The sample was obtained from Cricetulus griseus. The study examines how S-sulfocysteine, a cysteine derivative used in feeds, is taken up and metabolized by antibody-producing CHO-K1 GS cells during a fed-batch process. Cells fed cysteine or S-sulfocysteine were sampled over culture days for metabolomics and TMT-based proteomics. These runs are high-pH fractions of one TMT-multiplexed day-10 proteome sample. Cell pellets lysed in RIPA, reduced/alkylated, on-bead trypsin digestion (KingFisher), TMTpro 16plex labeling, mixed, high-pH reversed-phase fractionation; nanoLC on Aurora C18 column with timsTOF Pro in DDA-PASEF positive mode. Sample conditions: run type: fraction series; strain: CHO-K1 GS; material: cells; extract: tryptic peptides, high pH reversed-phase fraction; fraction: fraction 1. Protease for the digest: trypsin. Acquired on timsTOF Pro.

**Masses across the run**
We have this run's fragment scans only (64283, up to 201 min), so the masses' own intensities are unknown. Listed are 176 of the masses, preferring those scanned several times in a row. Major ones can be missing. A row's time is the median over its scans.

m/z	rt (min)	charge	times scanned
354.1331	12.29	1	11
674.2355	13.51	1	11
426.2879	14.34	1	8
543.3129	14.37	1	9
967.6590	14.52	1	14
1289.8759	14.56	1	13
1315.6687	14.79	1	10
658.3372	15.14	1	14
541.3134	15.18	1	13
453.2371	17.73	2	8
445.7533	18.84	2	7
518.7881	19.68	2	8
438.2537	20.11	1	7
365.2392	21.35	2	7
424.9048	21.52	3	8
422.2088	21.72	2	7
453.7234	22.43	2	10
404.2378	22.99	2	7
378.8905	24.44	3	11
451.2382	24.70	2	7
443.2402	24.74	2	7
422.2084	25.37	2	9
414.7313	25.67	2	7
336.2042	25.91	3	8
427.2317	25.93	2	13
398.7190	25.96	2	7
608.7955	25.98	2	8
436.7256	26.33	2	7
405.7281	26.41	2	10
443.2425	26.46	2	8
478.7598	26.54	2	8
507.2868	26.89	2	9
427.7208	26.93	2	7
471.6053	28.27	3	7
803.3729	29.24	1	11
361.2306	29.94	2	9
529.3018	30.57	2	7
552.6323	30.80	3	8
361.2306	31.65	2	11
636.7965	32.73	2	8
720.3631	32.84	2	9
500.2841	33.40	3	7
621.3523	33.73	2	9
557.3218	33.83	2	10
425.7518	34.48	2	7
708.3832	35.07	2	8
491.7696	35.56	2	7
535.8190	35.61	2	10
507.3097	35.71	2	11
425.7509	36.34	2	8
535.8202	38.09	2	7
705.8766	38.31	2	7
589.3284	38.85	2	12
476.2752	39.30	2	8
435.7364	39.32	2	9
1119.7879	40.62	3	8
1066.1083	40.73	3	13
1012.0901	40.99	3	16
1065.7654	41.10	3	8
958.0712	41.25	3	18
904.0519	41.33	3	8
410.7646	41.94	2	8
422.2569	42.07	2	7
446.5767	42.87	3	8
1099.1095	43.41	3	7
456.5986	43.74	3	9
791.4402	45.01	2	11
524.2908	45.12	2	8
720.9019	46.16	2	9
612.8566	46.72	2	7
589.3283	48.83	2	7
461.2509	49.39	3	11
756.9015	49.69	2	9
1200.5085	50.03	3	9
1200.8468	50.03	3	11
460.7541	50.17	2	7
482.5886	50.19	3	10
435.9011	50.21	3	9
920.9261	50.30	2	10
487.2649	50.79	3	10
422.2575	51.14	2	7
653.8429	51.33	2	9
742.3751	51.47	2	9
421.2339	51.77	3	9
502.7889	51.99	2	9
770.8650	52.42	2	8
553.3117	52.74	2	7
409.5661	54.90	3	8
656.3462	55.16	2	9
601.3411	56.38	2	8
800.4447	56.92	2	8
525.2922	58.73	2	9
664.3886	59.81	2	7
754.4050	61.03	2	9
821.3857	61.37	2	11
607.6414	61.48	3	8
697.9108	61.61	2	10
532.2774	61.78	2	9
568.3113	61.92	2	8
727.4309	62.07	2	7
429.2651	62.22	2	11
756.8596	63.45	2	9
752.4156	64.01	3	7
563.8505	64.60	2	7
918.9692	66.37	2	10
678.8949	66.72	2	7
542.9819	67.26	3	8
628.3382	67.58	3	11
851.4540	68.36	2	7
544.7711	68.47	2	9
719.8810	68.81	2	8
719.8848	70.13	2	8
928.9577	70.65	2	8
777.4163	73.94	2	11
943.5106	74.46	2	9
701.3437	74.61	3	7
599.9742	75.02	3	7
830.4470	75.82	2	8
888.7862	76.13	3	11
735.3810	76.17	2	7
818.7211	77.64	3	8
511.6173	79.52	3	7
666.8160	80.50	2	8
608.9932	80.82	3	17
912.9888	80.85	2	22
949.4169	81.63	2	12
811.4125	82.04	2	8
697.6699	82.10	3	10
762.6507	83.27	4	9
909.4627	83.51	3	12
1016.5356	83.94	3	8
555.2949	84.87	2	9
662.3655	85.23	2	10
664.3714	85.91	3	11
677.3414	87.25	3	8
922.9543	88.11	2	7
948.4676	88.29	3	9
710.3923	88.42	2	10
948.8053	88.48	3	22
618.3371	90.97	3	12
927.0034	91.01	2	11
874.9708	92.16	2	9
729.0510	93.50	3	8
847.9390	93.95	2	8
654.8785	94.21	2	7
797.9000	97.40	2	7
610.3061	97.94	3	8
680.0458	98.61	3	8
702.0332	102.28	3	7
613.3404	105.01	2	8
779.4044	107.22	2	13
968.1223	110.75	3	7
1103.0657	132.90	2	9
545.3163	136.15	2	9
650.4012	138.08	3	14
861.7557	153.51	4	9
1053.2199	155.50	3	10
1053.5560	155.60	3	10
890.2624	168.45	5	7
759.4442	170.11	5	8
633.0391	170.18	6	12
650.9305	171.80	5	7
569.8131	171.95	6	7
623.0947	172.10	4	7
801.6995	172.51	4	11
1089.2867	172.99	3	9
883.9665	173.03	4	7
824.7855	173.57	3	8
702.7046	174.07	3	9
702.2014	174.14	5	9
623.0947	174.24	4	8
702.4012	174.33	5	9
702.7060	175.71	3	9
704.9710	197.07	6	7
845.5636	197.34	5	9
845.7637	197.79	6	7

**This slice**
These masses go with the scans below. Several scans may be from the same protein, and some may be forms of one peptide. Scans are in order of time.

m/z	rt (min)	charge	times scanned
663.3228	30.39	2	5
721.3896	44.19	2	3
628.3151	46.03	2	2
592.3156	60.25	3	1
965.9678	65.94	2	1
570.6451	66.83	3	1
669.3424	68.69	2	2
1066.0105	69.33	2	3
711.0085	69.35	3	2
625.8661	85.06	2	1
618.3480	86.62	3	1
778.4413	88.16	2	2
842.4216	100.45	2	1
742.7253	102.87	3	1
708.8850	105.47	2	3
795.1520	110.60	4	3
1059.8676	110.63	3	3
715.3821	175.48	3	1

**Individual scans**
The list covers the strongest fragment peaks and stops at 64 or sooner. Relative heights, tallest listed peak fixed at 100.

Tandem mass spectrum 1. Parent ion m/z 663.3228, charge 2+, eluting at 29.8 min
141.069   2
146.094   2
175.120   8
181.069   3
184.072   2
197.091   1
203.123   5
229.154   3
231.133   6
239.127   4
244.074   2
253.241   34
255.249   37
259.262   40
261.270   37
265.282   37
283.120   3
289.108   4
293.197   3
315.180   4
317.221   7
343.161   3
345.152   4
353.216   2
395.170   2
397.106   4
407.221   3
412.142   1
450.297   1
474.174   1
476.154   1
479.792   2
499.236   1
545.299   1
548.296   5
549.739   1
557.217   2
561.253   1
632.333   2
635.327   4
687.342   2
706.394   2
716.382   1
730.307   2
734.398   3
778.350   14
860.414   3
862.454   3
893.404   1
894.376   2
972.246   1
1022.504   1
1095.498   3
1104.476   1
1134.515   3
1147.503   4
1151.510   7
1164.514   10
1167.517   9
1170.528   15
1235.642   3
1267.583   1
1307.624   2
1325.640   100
Ion assignments: 175.120 is y1; 548.296 is b2; 635.327 is b3; 716.382 is b4-18; 734.398 is b4; 778.350 is y6; 862.454 is b5; 1022.504 is b6; 1134.515 is b7-17; 1151.510 is b7; 1325.640 is p
Hits: {"(tmtpro)-QDSVQC(cam)ER": "probable"}

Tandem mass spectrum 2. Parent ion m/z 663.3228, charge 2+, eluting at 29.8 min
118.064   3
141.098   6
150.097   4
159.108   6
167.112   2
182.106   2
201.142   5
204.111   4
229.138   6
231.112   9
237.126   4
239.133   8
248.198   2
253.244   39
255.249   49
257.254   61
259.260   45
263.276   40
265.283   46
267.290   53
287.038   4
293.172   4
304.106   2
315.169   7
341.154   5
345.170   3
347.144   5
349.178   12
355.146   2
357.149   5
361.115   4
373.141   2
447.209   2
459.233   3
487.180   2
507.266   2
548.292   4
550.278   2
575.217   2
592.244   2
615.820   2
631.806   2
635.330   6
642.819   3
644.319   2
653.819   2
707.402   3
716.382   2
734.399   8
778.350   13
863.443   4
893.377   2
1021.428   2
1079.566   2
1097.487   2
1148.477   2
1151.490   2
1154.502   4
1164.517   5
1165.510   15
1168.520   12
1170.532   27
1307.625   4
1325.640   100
The same precursor as scan 1 and at about the same time. The peaks in common include scan 1's b3, b4 and y6.
Ion assignments: 575.217 is y4-17; 592.244 is y4; 635.330 is b3; 716.382 is b4-18; 734.399 is b4; 778.350 is y6; 893.377 is y7; 1325.640 is p
Hits: {"(tmtpro)-QDSVQC(cam)ER": "probable"}

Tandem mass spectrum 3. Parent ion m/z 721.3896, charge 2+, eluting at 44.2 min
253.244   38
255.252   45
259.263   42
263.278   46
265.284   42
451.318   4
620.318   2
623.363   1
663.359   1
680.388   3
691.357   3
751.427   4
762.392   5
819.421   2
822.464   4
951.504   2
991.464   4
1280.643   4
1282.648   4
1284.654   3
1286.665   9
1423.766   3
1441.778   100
Ion assignments: 451.318 is y1; 620.318 is b3; 623.363 is y3; 663.359 is y4-17; 680.388 is y4; 691.357 is b4; 751.427 is y5; 762.392 is b5; 819.421 is b6; 822.464 is y6; 951.504 is y7; 991.464 is b8; 1441.778 is p
Hits: {"(tmtpro)-GEEAAGGDK(tmtpro)": "probable"}

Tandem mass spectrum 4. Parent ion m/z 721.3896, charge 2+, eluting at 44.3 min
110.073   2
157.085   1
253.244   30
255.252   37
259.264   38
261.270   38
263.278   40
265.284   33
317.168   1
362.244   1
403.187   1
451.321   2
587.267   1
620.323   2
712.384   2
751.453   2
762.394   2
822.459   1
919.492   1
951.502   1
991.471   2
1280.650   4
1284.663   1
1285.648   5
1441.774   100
Same precursor as scan 3 and at about the same time. The peaks in common include that scan's b3, b5, b8, y1, y6 and y7.
Ion assignments: 451.321 is y1; 620.323 is b3; 712.384 is p-18^2; 762.394 is b5; 822.459 is y6; 951.502 is y7; 991.471 is b8; 1441.774 is p
Hits: {"(tmtpro)-GEEAAGGDK(tmtpro)": "probable"}

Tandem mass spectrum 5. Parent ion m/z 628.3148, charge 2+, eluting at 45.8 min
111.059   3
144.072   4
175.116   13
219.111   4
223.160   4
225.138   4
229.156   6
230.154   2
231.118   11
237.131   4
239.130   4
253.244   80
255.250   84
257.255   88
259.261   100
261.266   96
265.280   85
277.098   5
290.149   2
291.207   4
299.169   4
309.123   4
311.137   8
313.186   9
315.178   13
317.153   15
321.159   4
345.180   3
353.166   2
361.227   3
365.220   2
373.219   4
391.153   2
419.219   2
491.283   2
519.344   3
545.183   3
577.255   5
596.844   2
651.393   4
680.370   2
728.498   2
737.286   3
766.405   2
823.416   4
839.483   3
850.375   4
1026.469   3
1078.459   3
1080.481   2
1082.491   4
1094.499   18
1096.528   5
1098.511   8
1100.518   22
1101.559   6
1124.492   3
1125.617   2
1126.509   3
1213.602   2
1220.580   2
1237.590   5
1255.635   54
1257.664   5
Ion assignments: 175.116 is y1; 519.344 is b2; 577.255 is y5; 737.286 is y6; 766.405 is b4; 850.375 is y7
Hits: {"(tmtpro)-TLC(cam)SAEDR": "probable"}

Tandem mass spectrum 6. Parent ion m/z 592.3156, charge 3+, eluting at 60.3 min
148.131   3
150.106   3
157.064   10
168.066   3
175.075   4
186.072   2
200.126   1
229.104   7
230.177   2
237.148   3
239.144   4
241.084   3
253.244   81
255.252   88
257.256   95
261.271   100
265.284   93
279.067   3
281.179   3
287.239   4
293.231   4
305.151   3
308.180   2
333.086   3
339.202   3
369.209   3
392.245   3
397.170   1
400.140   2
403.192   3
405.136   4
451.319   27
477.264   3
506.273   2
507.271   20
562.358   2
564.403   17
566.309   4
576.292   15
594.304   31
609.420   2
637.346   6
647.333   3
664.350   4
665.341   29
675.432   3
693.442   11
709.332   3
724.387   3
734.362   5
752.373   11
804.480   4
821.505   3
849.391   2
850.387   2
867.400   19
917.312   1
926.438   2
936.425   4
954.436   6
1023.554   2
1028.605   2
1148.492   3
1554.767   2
Ion assignments: 392.245 is b1; 451.319 is y1; 507.271 is b2; 564.403 is y2; 566.309 is a3; 576.292 is b3-18; 594.304 is b3; 637.346 is a4; 647.333 is b4-18; 665.341 is b4; 675.432 is y3-18; 693.442 is y3; 734.362 is b5-18; 752.373 is b5; 804.480 is y4-17; 821.505 is y4; 849.391 is b6-18; 867.400 is b6; 926.438 is a7; 936.425 is b7-18; 954.436 is b7; 1023.554 is y6
Hits: {"(tmtpro)-SDSASDSQEIK(tmtpro)": "secure"}

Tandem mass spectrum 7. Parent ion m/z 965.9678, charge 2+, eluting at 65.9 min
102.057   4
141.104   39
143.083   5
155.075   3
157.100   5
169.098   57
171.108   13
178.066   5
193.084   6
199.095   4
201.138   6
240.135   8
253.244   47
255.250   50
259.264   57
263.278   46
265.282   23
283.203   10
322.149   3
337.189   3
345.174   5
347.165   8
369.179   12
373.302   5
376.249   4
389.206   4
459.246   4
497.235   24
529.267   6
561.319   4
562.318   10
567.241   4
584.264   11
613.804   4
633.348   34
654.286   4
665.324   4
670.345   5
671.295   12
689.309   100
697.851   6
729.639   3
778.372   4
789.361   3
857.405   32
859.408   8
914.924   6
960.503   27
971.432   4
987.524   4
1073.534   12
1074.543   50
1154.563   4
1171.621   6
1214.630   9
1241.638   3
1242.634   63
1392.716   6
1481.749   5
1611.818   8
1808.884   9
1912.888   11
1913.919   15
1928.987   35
Ion assignments: 102.057 is E immonium; 193.084 is y2; 240.135 is internal APA; 337.189 is internal PAPA; 369.179 is internal PAAE; 376.249 is b1; 497.235 is internal PAAEQ; 562.318 is b3; 633.348 is b4; 671.295 is y7-18; 689.309 is y7; 857.405 is y9; 960.503 is b7; 971.432 is y10; 1074.543 is b8; 1154.563 is b9-17; 1242.634 is b10; 1392.716 is b12-18; 1481.749 is b13; 1808.884 is b16-17
Hits: {"(tmtpro)-AGEAPTENPAPAAEQSS": "secure"}

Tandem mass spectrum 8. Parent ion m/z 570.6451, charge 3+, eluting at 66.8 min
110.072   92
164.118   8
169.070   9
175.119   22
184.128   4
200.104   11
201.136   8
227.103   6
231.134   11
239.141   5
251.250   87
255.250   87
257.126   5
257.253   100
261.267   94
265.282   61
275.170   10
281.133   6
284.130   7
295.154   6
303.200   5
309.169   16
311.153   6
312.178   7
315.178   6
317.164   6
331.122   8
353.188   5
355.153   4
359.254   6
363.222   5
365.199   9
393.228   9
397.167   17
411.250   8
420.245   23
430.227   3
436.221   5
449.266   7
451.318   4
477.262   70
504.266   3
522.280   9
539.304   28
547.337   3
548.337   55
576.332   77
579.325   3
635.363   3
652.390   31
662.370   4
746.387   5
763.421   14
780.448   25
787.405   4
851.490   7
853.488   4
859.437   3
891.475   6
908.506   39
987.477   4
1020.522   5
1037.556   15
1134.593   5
Ion assignments: 110.072 is H immonium; 175.119 is y1; 200.104 is internal AQ; 227.103 is internal PE; 257.126 is internal GAQ; 295.154 is y2-17; 312.178 is y2; 411.250 is y3; 420.245 is b1; 449.266 is a2; 477.262 is b2; 522.280 is y4-17; 539.304 is y4; 548.337 is a3; 576.332 is b3; 635.363 is y5-17; 652.390 is y5; 763.421 is y6-17; 780.448 is y6; 851.490 is y7; 859.437 is b6; 891.475 is y8-17; 908.506 is y8; 1020.522 is y9-17; 1037.556 is y9; 1134.593 is y10
Hits: {"(tmtpro)-DGVPEGAQLQVHR": "secure"}

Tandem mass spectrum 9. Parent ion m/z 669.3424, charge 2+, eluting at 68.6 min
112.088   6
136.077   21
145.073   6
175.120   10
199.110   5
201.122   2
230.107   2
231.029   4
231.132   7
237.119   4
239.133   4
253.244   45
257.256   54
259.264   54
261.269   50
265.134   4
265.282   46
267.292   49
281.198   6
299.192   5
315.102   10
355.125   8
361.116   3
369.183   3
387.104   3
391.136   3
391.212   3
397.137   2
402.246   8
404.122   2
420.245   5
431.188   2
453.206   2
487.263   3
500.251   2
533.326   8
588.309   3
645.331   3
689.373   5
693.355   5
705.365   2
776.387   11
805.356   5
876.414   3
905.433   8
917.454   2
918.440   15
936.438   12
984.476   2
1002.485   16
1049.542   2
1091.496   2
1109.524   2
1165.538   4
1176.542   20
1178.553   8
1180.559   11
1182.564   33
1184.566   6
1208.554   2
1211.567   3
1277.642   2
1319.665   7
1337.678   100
Ion assignments: 112.088 is R-17 immonium; 175.120 is y1; 402.246 is y3; 420.245 is b1; 500.251 is y4-17; 533.326 is b2; 645.331 is y5; 693.355 is b3; 805.356 is y6; 918.440 is y7; 936.438 is b5; 1049.542 is b6; 1337.678 is p
Hits: {"(tmtpro)-DIC(cam)QDLNR": "probable"}

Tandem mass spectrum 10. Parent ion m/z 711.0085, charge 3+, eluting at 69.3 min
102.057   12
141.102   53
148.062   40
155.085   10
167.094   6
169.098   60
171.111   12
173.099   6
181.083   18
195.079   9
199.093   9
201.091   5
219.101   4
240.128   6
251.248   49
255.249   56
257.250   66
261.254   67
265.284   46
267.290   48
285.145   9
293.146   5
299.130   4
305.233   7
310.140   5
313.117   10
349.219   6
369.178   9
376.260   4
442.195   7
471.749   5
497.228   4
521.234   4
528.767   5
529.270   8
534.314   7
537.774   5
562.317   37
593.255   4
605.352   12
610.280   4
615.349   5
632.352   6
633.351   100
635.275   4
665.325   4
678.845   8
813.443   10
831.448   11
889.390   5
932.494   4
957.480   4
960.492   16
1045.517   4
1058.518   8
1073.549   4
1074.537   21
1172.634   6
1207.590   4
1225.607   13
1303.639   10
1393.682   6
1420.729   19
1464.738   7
Against scan 7, the neutral mass is about 200.08 Da heavier. Shared peaks include that scan's b3, b4, b7 and b8. Moved by the same mass: that scan's y7 to 889.390 (y9 here).
Ion assignments: 148.062 is y1; 201.091 is y2-18; 219.101 is y2; 369.178 is internal PAAE; 442.195 is internal PTEN; 534.314 is a3; 562.317 is b3; 610.280 is internal PTENPA; 615.349 is b4-18; 633.351 is b4; 813.443 is b6-18; 831.448 is b6; 889.390 is y9; 932.494 is a7; 960.492 is b7; 1074.537 is b8; 1225.607 is b10-17; 1393.682 is b12-17; 1464.738 is b13-17
Hits: {"(tmtpro)-AGEAPTENPAPAAEQSSAE": "probable"}

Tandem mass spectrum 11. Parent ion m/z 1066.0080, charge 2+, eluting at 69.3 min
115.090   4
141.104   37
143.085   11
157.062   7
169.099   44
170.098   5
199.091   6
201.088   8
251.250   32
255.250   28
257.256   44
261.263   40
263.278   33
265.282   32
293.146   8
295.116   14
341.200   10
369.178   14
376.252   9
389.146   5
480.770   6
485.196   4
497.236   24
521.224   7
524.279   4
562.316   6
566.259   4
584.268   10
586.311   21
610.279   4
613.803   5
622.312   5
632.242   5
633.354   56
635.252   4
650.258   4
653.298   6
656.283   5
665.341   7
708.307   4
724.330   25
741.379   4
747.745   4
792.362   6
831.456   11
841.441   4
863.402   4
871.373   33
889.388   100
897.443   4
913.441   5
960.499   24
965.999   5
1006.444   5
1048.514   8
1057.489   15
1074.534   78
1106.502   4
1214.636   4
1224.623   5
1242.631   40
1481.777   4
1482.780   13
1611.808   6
The same neutral mass as scan 10, at another charge and at about the same time. Recurring here: scan 10's b3, b4, b6, b7, b8 and y9.
Ion assignments: 141.104 is internal AP-28; 169.099 is internal AP; 201.088 is y2-18; 369.178 is internal PAAE; 376.252 is b1; 497.236 is internal PAAEQ; 521.224 is y5; 562.316 is b3; 584.268 is internal PAAEQS; 632.242 is y6-18; 633.354 is b4; 650.258 is y6; 831.456 is b6; 871.373 is y9-18; 889.388 is y9; 960.499 is b7; 1057.489 is y11; 1074.534 is b8; 1214.636 is a10; 1224.623 is b10-18; 1242.631 is b10; 1481.777 is b13
Hits: {"(tmtpro)-AGEAPTENPAPAAEQSSAE": "secure"}

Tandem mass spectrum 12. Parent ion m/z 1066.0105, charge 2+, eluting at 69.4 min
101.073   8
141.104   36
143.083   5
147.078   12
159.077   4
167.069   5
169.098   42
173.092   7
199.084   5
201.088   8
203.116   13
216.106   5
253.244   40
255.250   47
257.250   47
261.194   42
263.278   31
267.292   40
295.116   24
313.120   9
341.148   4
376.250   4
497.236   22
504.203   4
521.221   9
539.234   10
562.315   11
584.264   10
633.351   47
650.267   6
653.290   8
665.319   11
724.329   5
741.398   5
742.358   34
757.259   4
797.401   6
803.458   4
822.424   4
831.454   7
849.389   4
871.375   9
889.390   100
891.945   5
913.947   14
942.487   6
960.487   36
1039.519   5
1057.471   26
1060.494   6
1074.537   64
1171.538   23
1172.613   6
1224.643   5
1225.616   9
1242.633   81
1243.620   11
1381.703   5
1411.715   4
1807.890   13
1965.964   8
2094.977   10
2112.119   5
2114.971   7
Same neutral mass as scan 10, in a different charge state and at about the same time. Recurring here: that scan's b3, b4, b6, b7, b8 and y9.
Ion assignments: 141.104 is internal AP-28; 143.083 is internal AA; 159.077 is internal SA; 169.098 is internal AP; 201.088 is y2-18; 341.148 is internal ENP; 376.250 is b1; 497.236 is internal PAAEQ; 504.203 is y5-17; 521.221 is y5; 562.315 is b3; 584.264 is internal PAAEQS; 633.351 is b4; 650.267 is y6; 803.458 is a6; 831.454 is b6; 871.375 is y9-18; 889.390 is y9; 942.487 is b7-18; 960.487 is b7; 1057.471 is y11; 1074.537 is b8; 1171.538 is y12; 1225.616 is b10-17; 1242.633 is b10; 1807.890 is b16-18; 1965.964 is b18-18
Hits: {"(tmtpro)-AGEAPTENPAPAAEQSSAE": "secure"}

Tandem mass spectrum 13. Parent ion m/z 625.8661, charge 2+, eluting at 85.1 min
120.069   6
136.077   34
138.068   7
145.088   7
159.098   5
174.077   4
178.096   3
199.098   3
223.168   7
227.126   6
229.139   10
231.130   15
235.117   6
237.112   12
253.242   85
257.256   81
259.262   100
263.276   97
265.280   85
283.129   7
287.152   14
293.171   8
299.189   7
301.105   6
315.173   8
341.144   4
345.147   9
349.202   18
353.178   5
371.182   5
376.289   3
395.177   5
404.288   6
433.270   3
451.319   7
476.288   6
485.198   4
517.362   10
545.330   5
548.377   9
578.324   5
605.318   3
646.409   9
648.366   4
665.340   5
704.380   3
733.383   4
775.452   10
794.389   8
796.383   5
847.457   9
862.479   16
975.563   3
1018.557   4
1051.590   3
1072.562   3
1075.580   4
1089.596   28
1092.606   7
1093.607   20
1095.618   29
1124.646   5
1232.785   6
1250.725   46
Ion assignments: 376.289 is a1; 404.288 is b1; 476.288 is y4; 517.362 is b2; 605.318 is y5; 646.409 is b3; 775.452 is b4; 847.457 is y7; 862.479 is b5; 975.563 is b6; 1250.725 is p
Hits: {"(tmtpro)-VLEESITR": "probable"}

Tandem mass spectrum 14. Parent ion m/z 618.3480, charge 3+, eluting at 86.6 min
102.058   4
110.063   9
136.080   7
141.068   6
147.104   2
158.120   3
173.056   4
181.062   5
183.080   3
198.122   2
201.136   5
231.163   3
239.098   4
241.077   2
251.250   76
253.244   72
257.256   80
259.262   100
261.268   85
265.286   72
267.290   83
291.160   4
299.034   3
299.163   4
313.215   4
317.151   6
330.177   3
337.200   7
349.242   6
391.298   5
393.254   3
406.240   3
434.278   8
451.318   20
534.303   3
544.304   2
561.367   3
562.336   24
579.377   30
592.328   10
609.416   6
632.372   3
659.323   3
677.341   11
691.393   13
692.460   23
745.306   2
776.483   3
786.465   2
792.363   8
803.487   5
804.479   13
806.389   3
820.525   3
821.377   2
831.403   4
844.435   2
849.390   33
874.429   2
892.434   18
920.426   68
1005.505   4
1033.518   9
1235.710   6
Ion assignments: 451.318 is y1; 544.304 is b2-18; 561.367 is y2-18; 579.377 is y2; 677.341 is b3; 692.460 is y3; 792.363 is b4; 803.487 is y4-17; 820.525 is y4; 849.390 is b5; 892.434 is a6; 920.426 is b6; 1033.518 is b7
Hits: {"(tmtpro)-EQDDGALQIQK(tmtpro)": "secure"}

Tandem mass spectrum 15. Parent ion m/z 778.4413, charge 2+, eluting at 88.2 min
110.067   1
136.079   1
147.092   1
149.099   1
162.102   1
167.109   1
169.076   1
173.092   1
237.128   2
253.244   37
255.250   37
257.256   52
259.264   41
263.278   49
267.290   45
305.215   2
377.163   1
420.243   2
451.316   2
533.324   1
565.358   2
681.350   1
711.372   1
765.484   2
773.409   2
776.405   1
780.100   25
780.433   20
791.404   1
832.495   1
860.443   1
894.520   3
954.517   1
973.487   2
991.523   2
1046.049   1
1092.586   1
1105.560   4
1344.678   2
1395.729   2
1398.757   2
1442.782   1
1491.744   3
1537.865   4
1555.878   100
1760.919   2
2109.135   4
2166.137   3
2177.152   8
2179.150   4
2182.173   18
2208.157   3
Ion assignments: 305.215 is tag ion; 420.243 is b1; 451.316 is y1; 533.324 is b2; 565.358 is y2; 765.484 is y4; 773.409 is b4-18; 791.404 is b4; 860.443 is b5-18; 894.520 is y5; 991.523 is b6; 1105.560 is b7; 1555.878 is p
Hits: {"(tmtpro)-DLEESINK(tmtpro)": "probable"}

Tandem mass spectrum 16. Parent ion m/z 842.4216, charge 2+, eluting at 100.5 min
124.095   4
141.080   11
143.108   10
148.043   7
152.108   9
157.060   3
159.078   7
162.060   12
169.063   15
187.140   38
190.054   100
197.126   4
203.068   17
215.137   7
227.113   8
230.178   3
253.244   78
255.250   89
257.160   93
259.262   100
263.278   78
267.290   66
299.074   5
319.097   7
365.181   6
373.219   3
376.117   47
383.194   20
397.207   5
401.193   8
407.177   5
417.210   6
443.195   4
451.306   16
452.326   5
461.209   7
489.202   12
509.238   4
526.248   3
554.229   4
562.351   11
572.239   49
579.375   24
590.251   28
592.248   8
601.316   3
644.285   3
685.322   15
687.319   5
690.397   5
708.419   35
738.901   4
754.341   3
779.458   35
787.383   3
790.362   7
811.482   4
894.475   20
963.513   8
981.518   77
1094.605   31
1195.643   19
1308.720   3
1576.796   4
Ion assignments: 162.060 is a1; 190.054 is b1; 203.068 is internal SD; 215.137 is internal LT; 319.097 is b2; 376.117 is b3; 461.209 is a4; 489.202 is b4; 526.248 is b5-64; 562.351 is y2-17; 572.239 is b5-18; 579.375 is y2; 590.251 is b5; 685.322 is b6-18; 690.397 is y3-18; 708.419 is y3; 738.901 is y11-18^2; 779.458 is y4; 790.362 is b7; 894.475 is y5; 963.513 is y6-18; 981.518 is y6; 1094.605 is y7; 1195.643 is y8; 1308.720 is y9
Hits: {"(ac)-M(ox)EGLTLSDAEQK(tmtpro)": "secure"}

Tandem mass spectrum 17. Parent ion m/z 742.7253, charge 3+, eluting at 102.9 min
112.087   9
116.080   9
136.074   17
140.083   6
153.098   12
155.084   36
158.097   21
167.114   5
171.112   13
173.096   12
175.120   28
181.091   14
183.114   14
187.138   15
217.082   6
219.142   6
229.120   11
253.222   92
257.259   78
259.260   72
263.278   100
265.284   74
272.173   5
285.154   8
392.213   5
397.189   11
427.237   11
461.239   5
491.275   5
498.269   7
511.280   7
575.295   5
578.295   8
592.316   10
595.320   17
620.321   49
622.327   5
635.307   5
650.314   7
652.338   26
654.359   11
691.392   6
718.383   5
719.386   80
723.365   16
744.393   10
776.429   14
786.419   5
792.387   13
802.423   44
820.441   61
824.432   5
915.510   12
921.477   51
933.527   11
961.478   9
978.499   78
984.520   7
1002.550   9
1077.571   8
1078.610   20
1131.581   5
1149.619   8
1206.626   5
Ion assignments: 112.087 is R-17 immonium; 175.120 is y1; 217.082 is internal SE; 229.120 is internal EV; 272.173 is y2; 461.239 is y9^2; 491.275 is b2; 498.269 is y4; 578.295 is y5-17; 592.316 is a3; 595.320 is y5; 620.321 is b3; 635.307 is y6-17; 652.338 is y6; 691.392 is a4; 719.386 is b4; 723.365 is y7; 802.423 is b5-18; 820.441 is b5; 824.432 is y8; 915.510 is b6-18; 921.477 is y9; 933.527 is b6; 961.478 is y10-17; 978.499 is y10; 1002.550 is b7-18; 1077.571 is y11; 1131.581 is b8-18; 1206.626 is y12
Hits: {"(tmtpro)-ADEVTLSEVGPTAGPPEPR": "secure"}

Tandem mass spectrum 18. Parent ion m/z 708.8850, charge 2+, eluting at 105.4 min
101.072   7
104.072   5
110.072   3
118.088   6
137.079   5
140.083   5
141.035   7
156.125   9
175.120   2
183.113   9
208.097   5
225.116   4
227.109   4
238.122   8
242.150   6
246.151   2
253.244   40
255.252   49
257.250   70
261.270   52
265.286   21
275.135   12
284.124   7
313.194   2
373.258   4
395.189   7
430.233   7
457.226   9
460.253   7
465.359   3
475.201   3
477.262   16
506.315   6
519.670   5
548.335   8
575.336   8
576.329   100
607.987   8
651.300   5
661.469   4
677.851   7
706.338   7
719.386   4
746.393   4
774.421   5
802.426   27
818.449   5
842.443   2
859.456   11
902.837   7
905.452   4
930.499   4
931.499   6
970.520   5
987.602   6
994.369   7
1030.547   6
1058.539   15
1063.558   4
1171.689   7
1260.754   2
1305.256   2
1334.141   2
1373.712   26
Relative to scan 8, this peptide measures about 293.16 Da lighter. Shared peaks include that scan's b2, b3 and b6. Moved by the same mass: scan 8's y3 to 118.088 (y1 here).
Ion assignments: 101.072 is Q immonium; 118.088 is y1; 284.124 is internal PEG; 477.262 is b2; 548.335 is a3; 576.329 is b3; 802.426 is b5; 859.456 is b6; 930.499 is b7; 1030.547 is a8; 1058.539 is b8
Hits: {"(tmtpro)-DGVPEGAQLQV": "secure"}

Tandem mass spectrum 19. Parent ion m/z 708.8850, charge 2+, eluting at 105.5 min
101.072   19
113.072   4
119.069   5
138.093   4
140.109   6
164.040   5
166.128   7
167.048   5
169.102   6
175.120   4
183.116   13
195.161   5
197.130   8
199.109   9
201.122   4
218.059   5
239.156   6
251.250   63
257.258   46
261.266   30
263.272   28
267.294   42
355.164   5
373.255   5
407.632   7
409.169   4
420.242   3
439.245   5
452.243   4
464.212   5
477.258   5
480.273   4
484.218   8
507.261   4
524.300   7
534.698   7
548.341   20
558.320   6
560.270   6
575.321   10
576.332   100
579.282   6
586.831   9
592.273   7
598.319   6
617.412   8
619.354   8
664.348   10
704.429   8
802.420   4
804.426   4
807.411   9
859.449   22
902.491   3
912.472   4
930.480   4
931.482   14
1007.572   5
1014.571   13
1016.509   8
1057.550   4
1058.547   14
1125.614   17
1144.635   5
The same precursor as scan 18 and at about the same time. The peaks in common include that scan's b2, b3, b5, b6, b7 and b8.
Ion assignments: 101.072 is Q immonium; 420.242 is b1; 477.258 is b2; 548.341 is a3; 558.320 is y5; 576.332 is b3; 598.319 is y6-17; 802.420 is b5; 859.449 is b6; 902.491 is a7; 912.472 is b7-18; 930.480 is b7; 1058.547 is b8
Hits: {"(tmtpro)-DGVPEGAQLQV": "secure"}

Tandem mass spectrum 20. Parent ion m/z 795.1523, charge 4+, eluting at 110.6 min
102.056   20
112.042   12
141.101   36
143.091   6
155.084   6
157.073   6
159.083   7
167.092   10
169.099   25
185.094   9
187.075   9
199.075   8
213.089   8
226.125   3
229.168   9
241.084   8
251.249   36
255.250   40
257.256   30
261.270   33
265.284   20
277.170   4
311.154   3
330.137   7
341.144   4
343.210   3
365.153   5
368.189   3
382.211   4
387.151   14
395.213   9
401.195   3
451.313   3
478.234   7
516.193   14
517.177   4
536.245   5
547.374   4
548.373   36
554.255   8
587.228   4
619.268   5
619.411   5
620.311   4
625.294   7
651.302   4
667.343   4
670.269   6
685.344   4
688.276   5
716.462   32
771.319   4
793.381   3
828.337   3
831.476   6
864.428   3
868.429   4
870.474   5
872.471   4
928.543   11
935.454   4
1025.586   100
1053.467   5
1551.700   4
Ion assignments: 102.056 is a1; 241.084 is b2-18; 387.151 is b4; 451.313 is y1; 516.193 is b5; 548.373 is y2; 554.255 is internal PQAAAD; 587.228 is b6; 619.411 is y3; 670.269 is b7-18; 688.276 is b7; 716.462 is y4; 771.319 is b8-18; 828.337 is b9-18; 831.476 is y5; 928.543 is y6; 1025.586 is y7
Hits: {"(ac)-SEAGEATTGGTTLPQAAADAPAAAPPDPAPK(tmtpro)": "probable"}

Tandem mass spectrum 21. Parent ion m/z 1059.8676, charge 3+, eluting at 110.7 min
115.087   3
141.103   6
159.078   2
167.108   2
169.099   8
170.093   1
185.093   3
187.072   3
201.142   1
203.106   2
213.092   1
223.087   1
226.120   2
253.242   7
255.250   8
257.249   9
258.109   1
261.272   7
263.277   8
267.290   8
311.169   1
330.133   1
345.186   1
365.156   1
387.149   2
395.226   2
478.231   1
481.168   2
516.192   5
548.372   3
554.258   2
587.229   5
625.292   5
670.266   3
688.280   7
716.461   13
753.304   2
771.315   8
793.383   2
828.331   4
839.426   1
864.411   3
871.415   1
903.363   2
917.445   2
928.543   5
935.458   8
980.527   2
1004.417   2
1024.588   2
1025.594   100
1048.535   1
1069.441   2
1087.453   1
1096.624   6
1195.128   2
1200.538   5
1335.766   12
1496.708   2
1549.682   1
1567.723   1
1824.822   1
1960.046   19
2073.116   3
Same neutral mass as scan 20, in a different charge state and at about the same time. Recurring here: that scan's b4, b5, b6, b7, y2, y4, y6 and y7.
Ion assignments: 159.078 is internal TG; 187.072 is internal GE; 226.120 is internal PQ; 258.109 is internal EAG; 311.169 is internal APAA; 330.133 is b3; 387.149 is b4; 478.231 is internal PPDPA; 516.192 is b5; 548.372 is y2; 554.258 is internal PQAAAD; 587.229 is b6; 670.266 is b7-18; 688.280 is b7; 716.461 is y4; 771.315 is b8-18; 828.331 is b9-18; 903.363 is b10; 928.543 is y6; 980.527 is y18^2; 1004.417 is b11; 1025.594 is y7; 1087.453 is b12-18; 1096.624 is y8; 1195.128 is y23^2; 1200.538 is b13-18; 1335.766 is y11; 1567.723 is b17-18; 1824.822 is b20-18; 1960.046 is y18; 2073.116 is y19
Hits: {"(ac)-SEAGEATTGGTTLPQAAADAPAAAPPDPAPK(tmtpro)": "secure"}

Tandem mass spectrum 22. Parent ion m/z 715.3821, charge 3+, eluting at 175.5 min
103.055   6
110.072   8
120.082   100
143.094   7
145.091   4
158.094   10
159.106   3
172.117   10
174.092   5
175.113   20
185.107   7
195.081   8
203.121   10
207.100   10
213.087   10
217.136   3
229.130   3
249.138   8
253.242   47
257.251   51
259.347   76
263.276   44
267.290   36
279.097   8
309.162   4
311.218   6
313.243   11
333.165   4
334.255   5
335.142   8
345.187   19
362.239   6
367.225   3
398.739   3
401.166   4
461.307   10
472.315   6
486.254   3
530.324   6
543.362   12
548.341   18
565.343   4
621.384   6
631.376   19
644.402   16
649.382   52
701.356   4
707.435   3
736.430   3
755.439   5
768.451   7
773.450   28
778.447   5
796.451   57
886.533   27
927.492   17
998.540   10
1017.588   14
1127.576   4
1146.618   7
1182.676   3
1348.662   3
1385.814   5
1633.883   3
Ion assignments: 120.082 is F immonium; 158.094 is y1-17; 362.239 is b1; 461.307 is b2; 472.315 is y4; 530.324 is b3-18; 543.362 is y5; 548.341 is b3; 631.376 is b4-18; 644.402 is y6; 649.382 is b4; 755.439 is y7-18; 773.450 is y7; 778.447 is b5-18; 796.451 is b5; 886.533 is y8; 927.492 is b6; 998.540 is b7; 1017.588 is y9; 1127.576 is b8; 1146.618 is y10
Hits: {"(tmtpro)-GVSTFMAEMLETAAILR": "secure"}

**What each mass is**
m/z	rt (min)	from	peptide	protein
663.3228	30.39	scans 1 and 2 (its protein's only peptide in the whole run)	(tmtpro)-QDSVQC(cam)ER	Nr2c1 (rests on one peptide)
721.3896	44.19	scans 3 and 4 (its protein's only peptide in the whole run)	(tmtpro)-GEEAAGGDK(tmtpro)	Dnph1 (rests on one peptide)
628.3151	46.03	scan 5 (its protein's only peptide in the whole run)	(tmtpro)-TLC(cam)SAEDR	DENN domain-containing protein 3 (A0A8C2LQE6) (rests on one peptide)
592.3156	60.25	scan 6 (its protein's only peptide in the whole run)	(tmtpro)-SDSASDSQEIK(tmtpro)	Nmt2 (rests on one peptide)
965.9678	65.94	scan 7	(tmtpro)-AGEAPTENPAPAAEQSS	Y box protein 3 (A0A8C2MGZ1)
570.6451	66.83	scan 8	(tmtpro)-DGVPEGAQLQVHR	Y box protein 3 (A0A8C2MGZ1)
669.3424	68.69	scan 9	(tmtpro)-DIC(cam)QDLNR	Msh2
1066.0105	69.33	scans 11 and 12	(tmtpro)-AGEAPTENPAPAAEQSSAE	Y box protein 3 (A0A8C2MGZ1)
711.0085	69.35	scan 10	(tmtpro)-AGEAPTENPAPAAEQSSAE	Y box protein 3 (A0A8C2MGZ1)
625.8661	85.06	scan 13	(tmtpro)-VLEESITR	Palm
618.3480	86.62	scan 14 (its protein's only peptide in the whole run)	(tmtpro)-EQDDGALQIQK(tmtpro)	Mtmr12 (rests on one peptide)
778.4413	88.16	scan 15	(tmtpro)-DLEESINK(tmtpro)	CLIP-associating protein 1 (A0A8C2LVA9)
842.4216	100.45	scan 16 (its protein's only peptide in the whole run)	(ac)-M(ox)EGLTLSDAEQK(tmtpro)	Reps1 (rests on one peptide)
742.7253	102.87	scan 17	(tmtpro)-ADEVTLSEVGPTAGPPEPR	Palm
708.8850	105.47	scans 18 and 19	(tmtpro)-DGVPEGAQLQV	Y box protein 3 (A0A8C2MGZ1)
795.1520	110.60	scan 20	(ac)-SEAGEATTGGTTLPQAAADAPAAAPPDPAPK(tmtpro)	Y box protein 3 (A0A8C2MGZ1)
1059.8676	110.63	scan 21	(ac)-SEAGEATTGGTTLPQAAADAPAAAPPDPAPK(tmtpro)	Y box protein 3 (A0A8C2MGZ1)
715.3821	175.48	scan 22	(tmtpro)-GVSTFMAEMLETAAILR	Msh2

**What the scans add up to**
- Scans 7, 8, 10, 11, 12, 18, 19, 20 and 21: 5 peptides of Y box protein 3 (A0A8C2MGZ1). These scans cover residues 2-32, 192-204 and 274-292 of its 292 residues.
- Scans 9 and 22: 2 peptides of DNA mismatch repair protein (Msh2, A0A8C2QPM9). These scans cover residues 236-243 and 721-737 of its 934 residues.
- Scans 13 and 17: 2 peptides of Paralemmin-1 (Palm, A0A8C2LLV4). These scans cover residues 83-90 and 239-257 of its 384 residues.